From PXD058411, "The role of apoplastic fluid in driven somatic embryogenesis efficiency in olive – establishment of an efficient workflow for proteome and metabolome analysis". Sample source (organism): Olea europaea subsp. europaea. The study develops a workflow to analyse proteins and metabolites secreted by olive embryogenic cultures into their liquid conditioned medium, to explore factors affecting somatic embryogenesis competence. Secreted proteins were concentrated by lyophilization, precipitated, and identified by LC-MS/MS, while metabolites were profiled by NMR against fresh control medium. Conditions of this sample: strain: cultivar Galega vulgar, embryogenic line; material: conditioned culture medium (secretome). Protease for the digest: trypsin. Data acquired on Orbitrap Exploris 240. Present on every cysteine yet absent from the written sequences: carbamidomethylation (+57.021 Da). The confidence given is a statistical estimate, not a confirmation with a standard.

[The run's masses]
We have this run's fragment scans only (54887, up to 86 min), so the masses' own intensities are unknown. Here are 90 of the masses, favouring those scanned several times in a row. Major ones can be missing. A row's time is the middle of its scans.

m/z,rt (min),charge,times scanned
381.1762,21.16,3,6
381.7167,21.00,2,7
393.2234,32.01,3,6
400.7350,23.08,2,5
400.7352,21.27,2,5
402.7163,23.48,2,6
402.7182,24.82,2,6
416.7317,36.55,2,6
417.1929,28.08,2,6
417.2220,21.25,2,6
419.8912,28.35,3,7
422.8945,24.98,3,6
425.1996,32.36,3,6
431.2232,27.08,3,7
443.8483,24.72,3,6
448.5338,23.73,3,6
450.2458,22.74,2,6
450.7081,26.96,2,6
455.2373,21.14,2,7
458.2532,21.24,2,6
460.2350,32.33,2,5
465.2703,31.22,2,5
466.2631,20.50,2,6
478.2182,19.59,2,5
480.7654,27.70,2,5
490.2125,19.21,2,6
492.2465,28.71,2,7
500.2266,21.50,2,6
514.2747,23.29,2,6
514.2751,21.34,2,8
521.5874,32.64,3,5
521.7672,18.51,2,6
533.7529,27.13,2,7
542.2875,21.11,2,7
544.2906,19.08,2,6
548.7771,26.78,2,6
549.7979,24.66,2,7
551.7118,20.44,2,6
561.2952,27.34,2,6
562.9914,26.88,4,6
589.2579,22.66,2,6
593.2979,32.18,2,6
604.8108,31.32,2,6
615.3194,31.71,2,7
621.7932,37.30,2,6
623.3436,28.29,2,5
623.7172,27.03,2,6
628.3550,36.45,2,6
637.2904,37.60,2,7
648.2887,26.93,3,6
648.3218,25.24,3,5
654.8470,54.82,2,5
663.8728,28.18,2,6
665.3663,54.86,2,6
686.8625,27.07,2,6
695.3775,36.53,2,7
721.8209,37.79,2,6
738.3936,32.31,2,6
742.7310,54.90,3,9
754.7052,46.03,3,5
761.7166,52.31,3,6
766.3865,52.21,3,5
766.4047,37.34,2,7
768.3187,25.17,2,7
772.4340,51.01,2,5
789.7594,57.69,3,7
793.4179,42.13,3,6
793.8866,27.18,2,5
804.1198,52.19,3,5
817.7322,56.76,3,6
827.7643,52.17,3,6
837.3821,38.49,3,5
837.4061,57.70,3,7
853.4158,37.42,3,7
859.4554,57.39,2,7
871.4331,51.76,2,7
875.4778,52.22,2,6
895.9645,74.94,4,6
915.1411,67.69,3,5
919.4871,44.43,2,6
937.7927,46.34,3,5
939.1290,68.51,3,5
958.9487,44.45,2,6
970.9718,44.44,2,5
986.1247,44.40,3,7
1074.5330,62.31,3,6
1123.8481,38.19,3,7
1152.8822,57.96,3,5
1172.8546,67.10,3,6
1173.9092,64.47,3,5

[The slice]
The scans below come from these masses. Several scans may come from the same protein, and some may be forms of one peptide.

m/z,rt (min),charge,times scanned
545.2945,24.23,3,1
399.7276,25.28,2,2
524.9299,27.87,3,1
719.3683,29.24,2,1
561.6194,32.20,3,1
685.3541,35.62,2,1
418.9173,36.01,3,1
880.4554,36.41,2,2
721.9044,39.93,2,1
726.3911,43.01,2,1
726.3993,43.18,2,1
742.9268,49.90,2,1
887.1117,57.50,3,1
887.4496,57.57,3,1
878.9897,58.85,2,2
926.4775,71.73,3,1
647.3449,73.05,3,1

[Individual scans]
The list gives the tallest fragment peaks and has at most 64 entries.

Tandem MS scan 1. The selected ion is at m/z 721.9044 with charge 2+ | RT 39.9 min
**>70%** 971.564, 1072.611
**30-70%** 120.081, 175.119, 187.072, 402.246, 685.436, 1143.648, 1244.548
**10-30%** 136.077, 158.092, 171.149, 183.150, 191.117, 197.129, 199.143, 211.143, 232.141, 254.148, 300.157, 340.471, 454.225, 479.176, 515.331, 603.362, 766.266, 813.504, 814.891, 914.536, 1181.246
Best candidate: EGLATGTQGLIGLGR [secure]
Ion assignments: y1-NH3 158.092, y1 175.119, b2 187.072, y2 232.141, b3 300.157, y4 402.246, b5-H2O 454.225, y5 515.331, y7 685.436, y9 914.536, y10 971.564, y11 1072.611, y12 1143.648

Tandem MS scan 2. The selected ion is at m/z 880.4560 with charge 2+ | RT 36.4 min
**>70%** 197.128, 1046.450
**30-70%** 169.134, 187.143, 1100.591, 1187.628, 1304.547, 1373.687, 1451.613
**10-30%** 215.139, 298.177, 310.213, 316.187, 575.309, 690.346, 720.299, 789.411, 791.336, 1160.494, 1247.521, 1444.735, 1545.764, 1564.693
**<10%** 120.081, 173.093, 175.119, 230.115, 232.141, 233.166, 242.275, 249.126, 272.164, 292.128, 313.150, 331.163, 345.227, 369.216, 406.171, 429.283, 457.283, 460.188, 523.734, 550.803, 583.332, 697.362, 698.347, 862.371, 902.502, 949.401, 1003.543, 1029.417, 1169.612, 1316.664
Best candidate: TLTAGESPTIVDTEIGR [secure]
Ion assignments: int. TA 173.093, y1 175.119, a2 187.143, b2-H2O 197.128, b2 215.139, int. TAG 230.115, y2 232.141, b3-H2O 298.177, b3 316.187, y3 345.227, b4-H2O 369.216, y10²⁺ 550.803, y5 575.309, y6 690.346, y7 789.411, y8 902.502, y9 1003.543, y10 1100.591, y11-H2O 1169.612, y11 1187.628, y12 1316.664, y13 1373.687, y14 1444.735, y15 1545.764

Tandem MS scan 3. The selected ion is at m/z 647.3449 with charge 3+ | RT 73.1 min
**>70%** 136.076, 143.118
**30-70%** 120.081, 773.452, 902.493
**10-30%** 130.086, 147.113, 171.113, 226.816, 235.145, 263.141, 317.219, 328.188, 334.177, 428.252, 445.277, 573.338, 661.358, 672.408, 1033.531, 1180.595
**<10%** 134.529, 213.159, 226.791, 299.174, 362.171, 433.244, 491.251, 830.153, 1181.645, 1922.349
Best candidate: GIYVLDVFMETVQQGIK [secure]
Ion assignments: imm. F 120.081, y1-NH3 130.086, imm. Y 136.076, a2 143.118, y1 147.113, b2 171.113, int. VL 213.159, int. YV-CO 235.145, int. YV 263.141, int. QGI 299.174, y3 317.219, y6-NH3²⁺ 328.188, b3 334.177, int. DVF 362.171, y4-NH3 428.252, b4 433.244, y4 445.277, int. YVLD 491.251, y5 573.338, b6 661.358, y6 672.408, y7 773.452, y8 902.493, y9 1033.531, y10 1180.595

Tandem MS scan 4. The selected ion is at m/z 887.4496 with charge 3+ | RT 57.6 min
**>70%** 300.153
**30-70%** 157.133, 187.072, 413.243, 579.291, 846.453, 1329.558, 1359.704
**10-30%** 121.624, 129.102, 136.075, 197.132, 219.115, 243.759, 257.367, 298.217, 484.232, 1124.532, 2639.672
Best candidate: DAIILGSQDYSHWDVIGPLPSYGR at M+1 [favoured]; or DAIILGSQ(deam)DYSHWDVIGPLPSYGR [outside chance]
Ion assignments (best match): imm. Y 136.075, b2 187.072, b3 300.153, b4 413.243, y5 579.291, y8 846.453, b21-NH3²⁺ 1124.532, y12 1359.704

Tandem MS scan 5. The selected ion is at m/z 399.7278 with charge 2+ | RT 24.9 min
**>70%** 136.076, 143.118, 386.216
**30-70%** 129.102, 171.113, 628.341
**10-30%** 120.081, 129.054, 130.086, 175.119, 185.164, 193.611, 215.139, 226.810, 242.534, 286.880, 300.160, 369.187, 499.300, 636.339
Best candidate: GIELPGGR [probable]
Ion assignments: a2 143.118, b2 171.113, y1 175.119, y4²⁺ 193.611, b3 300.160, y4-NH3 369.187, y4 386.216, y5 499.300, y6 628.341

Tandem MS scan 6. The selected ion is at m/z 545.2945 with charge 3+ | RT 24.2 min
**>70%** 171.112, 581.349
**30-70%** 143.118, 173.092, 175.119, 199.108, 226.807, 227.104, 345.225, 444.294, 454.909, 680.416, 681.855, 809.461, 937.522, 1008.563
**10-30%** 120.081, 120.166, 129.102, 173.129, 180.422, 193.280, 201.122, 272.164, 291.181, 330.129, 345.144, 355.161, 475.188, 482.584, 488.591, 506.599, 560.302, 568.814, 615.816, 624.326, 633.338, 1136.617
Best candidate: VATPEQAQEVHVAVR [secure]
Ion assignments: a2 143.118, b2 171.112, int. AT 173.092, y1 175.119, int. TP 199.108, int. PE 227.104, b3 272.164, y5²⁺ 291.181, y3 345.225, int. PEQ 355.161, y4 444.294, y12³⁺ 454.909, y13³⁺ 488.591, y10-NH3²⁺ 560.302, y10²⁺ 568.814, y5 581.349, y11-H2O²⁺ 624.326, y11²⁺ 633.338, y6 680.416, y12²⁺ 681.855, y7 809.461, y8 937.522, y9 1008.563, y10 1136.617

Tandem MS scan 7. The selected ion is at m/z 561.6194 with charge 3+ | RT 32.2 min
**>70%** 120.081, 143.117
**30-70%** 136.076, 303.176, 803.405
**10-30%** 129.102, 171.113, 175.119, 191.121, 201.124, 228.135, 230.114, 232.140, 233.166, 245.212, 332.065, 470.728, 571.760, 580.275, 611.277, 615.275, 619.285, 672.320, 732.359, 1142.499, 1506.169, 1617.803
Best candidate: GLGLLSSDHALNSDQR [secure]
Ion assignments: a2 143.117, b2 171.113, y1 175.119, int. LS 201.124, b3 228.135, y2 303.176, y8²⁺ 470.728, y10²⁺ 571.760, y11²⁺ 615.275, y5 619.285, y6 732.359, y7 803.405, y10 1142.499

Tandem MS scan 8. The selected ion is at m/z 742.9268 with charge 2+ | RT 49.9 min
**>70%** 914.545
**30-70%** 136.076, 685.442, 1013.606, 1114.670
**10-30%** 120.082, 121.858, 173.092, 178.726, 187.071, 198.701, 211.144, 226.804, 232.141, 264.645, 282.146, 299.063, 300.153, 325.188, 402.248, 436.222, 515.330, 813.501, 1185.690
Best candidate: EGLATVTQGLIGLGR [secure]
Ion assignments: int. AT 173.092, b2 187.071, y2 232.141, b3-H2O 282.146, b3 300.153, y4 402.248, y5 515.330, y7 685.442, y8 813.501, y9 914.545, y10 1013.606, y11 1114.670, y12 1185.690

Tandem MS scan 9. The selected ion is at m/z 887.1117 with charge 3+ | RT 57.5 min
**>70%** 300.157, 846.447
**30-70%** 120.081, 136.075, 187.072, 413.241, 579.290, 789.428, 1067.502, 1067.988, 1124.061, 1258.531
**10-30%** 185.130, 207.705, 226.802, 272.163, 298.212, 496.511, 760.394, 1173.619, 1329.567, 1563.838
Best candidate: DAIILGSQDYSHWDVIGPLPSYGR [probable]
Ion assignments: imm. Y 136.075, int. AI 185.130, b2 187.072, a3 272.163, int. AII 298.212, b3 300.157, b4 413.241, y5 579.290, y7 789.428, y8 846.447, y19²⁺ 1067.502, y20²⁺ 1124.061, y11 1173.619

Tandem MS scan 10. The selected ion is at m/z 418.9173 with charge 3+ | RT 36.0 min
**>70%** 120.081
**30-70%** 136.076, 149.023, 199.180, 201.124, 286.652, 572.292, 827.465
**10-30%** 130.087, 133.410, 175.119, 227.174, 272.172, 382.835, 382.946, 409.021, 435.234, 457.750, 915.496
Best candidate: LLISAAIHYPR at M+1 [secure]
Ion assignments: imm. Y 136.076, y1 175.119, a2 199.180, int. IS 201.124, b2 227.174, y2 272.172, y4²⁺ 286.652, y3 435.234, y8²⁺ 457.750, y4 572.292, y7 827.465

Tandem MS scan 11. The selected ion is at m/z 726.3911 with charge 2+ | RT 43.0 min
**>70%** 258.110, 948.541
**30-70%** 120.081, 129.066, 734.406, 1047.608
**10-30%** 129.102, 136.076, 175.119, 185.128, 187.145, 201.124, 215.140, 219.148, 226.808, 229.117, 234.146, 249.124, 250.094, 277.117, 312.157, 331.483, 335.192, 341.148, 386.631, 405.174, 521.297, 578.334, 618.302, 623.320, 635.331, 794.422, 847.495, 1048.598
Best candidate: GAEFVTIVNSVTSK [secure]
Ion assignments: imm. F 120.081, b2 129.066, y1-H2O 129.102, int. TI-CO 187.145, int. VT 201.124, int. TI 215.140, y2 234.146, int. EF-CO 249.124, b3 258.110, int. EF 277.117, y3 335.192, b4 405.174, y5 521.297, y6-NH3 618.302, y6 635.331, y7 734.406, y8 847.495, y9 948.541, y10 1047.608

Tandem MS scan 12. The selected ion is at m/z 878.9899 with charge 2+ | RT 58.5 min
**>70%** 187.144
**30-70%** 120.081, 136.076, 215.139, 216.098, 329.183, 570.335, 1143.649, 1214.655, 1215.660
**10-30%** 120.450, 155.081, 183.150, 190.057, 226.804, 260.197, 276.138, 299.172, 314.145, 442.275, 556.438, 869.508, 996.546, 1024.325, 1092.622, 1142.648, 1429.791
Best candidate: TLNTLAFQNAIFYLK [probable]
Ion assignments: imm. F 120.081, imm. Y 136.076, a2 187.144, b2 215.139, int. NT 216.098, y2 260.197, int. NAI 299.172, int. QNA 314.145, b3 329.183, y4 570.335, y8 996.546, y10 1214.655

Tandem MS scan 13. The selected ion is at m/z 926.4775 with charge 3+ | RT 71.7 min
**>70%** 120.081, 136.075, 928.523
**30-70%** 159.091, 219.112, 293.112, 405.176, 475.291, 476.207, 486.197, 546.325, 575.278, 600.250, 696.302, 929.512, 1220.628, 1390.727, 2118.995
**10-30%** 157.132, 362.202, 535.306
Best candidate: AFADAVPSWDNLVVAYEPVWAIGTGK at M+1 [uncertain]; or AFADAVPSWDNIVVAYEPVWAIGTGK at M+1 [uncertain]
Ion assignments (best match): imm. F 120.081, imm. Y 136.075, imm. W 159.091, b2 219.112, int. YE 293.112, y4 362.202, b4 405.176, y5 475.291, b5 476.207, int. PSWD 486.197, y6 546.325, b6 575.278, y9 928.523, y11 1220.628, y13 1390.727

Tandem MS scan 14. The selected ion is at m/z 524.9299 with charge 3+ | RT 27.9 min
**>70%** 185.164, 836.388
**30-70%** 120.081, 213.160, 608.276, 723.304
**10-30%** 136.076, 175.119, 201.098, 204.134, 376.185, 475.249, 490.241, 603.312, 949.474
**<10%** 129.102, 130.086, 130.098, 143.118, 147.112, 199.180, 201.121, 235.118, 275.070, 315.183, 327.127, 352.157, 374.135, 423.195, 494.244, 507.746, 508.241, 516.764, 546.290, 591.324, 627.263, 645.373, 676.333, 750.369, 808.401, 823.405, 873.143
Best candidate: PHSVSVSEFGAVGDGK [secure]
Ion assignments: imm. F 120.081, y1-H2O 129.102, y1-NH3 130.086, y1 147.112, y2 204.134, b2 235.118, y4 376.185, y5 475.249, b5-H2O 490.241, y6 546.290, y7 603.312, b7-H2O 676.333, y8 750.369, b8 823.405

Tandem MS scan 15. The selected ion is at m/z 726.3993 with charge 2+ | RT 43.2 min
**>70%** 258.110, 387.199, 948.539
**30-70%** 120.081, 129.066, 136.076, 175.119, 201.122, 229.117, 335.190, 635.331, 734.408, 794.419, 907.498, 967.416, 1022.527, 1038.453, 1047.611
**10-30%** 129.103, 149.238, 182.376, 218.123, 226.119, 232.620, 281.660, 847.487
The same precursor as scan 11 and at about the same time. Shared peaks include scan 11's b2, b3, y3, y6, y7, y8, y9 and y10.
Best candidate: GAEFVTIVNSVTSK [probable]
Ion assignments: imm. F 120.081, b2 129.066, y1-H2O 129.103, int. VT 201.122, b3 258.110, y3 335.190, y6 635.331, y7 734.408, y8 847.487, y9 948.539, y10 1047.611

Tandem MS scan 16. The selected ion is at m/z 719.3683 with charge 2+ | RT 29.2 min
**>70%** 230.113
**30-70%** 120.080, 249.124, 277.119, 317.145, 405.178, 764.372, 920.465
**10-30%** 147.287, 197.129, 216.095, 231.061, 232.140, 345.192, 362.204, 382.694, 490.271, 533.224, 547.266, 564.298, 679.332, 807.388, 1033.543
Best candidate: FEQILQDTTTNK [secure]
Ion assignments: imm. F 120.080, a2 249.124, b2 277.119, int. TTN 317.145, y3 362.204, b3 405.178, y5-NH3 547.266, y5 564.298, y6 679.332, y7 807.388, y8 920.465, y9 1033.543

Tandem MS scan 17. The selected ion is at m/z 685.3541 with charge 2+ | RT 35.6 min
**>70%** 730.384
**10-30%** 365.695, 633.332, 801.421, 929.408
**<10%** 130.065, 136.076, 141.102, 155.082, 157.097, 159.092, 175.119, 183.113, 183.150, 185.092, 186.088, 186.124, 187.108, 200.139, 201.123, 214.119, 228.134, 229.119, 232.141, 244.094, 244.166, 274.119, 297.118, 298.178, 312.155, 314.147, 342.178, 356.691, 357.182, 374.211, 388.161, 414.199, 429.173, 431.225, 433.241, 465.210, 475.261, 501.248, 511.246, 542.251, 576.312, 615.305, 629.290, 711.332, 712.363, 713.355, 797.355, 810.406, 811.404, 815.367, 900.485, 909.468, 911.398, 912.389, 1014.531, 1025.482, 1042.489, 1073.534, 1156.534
Best candidate: SPLYVVAESYGGK [probable]
Ion assignments: imm. Y 136.076, a2 157.097, b2 185.092, y2-H2O 186.124, y2-NH3 187.108, b3 298.178, y5 511.246, y12-NH3²⁺ 633.332, y7 711.332, y8 810.406, y8 M+1 811.404, y9 909.468

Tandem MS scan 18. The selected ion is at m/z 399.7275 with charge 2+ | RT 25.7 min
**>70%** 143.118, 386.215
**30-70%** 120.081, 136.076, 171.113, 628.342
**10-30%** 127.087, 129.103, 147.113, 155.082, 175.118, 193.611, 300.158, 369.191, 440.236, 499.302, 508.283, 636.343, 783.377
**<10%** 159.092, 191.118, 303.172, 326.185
Same precursor as scan 5. The peaks in common include scan 5's b2, b3, y1, y4, y4²⁺, y5 and y6.
Best candidate: GIELPGGR [probable]
Ion assignments: int. PG-CO 127.087, a2 143.118, int. PG 155.082, b2 171.113, y1 175.118, y4²⁺ 193.611, b3 300.158, y4-NH3 369.191, y4 386.215, y5 499.302, y6 628.342

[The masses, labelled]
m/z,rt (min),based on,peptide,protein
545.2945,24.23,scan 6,VATPEQAQEVHVAVR,"Triosephosphate isomerase, chloroplastic (A0A8S0VCJ3)"
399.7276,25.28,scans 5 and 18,GIELPGGR,Probable polygalacturonase (A0A8S0QE54)
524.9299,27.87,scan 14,PHSVSVSEFGAVGDGK,Probable polygalacturonase (A0A8S0QE54)
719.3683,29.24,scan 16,FEQILQDTTTNK,Peroxidase (A0A8S0UQV0)
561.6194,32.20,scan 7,GLGLLSSDHALNSDQR,Peroxidase (A0A8S0UQV0)
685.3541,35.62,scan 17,SPLYVVAESYGGK,Carboxypeptidase (A0A8S0VP13)
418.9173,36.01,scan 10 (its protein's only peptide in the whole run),LLISAAIHYPR at M+1,Beta-galactosidase (A0A8S0RLZ5) (rests on one peptide)
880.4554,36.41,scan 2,TLTAGESPTIVDTEIGR,"Omega-amidase, chloroplastic-like (A0A8S0UI48)"
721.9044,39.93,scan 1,EGLATGTQGLIGLGR,Basic 7S globulin-like (A0A8S0T352)
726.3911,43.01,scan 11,GAEFVTIVNSVTSK,"Triosephosphate isomerase, chloroplastic (A0A8S0VCJ3)"
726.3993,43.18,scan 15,GAEFVTIVNSVTSK,"Triosephosphate isomerase, chloroplastic (A0A8S0VCJ3)"
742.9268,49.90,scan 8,EGLATVTQGLIGLGR,a variant or close relative of Basic 7S globulin-like (A0A8S0T352)
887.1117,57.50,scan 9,DAIILGSQDYSHWDVIGPLPSYGR,Probable polygalacturonase (A0A8S0QE54)
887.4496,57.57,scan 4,DAIILGSQDYSHWDVIGPLPSYGR at M+1 (uncertain),Probable polygalacturonase (A0A8S0QE54)
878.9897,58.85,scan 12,TLNTLAFQNAIFYLK,Probable polygalacturonase (A0A8S0QE54)
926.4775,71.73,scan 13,AFADAVPSWDNLVVAYEPVWAIGTGK at M+1 (I or L uncertain),"Triosephosphate isomerase, chloroplastic (A0A8S0VCJ3)"
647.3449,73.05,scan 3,GIYVLDVFMETVQQGIK,Probable polygalacturonase (A0A8S0QE54)

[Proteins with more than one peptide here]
- Scans 1 and 8: 2 peptides of Basic 7S globulin-like (OLEA9_A080644, A0A8S0T352) or of its close relatives.
- Scans 3, 4, 5, 9, 12, 14 and 18: 5 peptides of Probable polygalacturonase (OLEA9_A119746, A0A8S0QE54). These scans cover residues 33-63, 98-129 and 323-339 of its 454 residues.
- Scans 6, 11, 13 and 15: 3 peptides of Triosephosphate isomerase, chloroplastic (OLEA9_A090385, A0A8S0VCJ3). These scans cover residues 212-252 and 301-314 of its 318 residues.
- Scans 7 and 16: 2 peptides of Peroxidase (OLEA9_A069348, A0A8S0UQV0). These scans cover residues 39-50 and 266-281 of its 329 residues.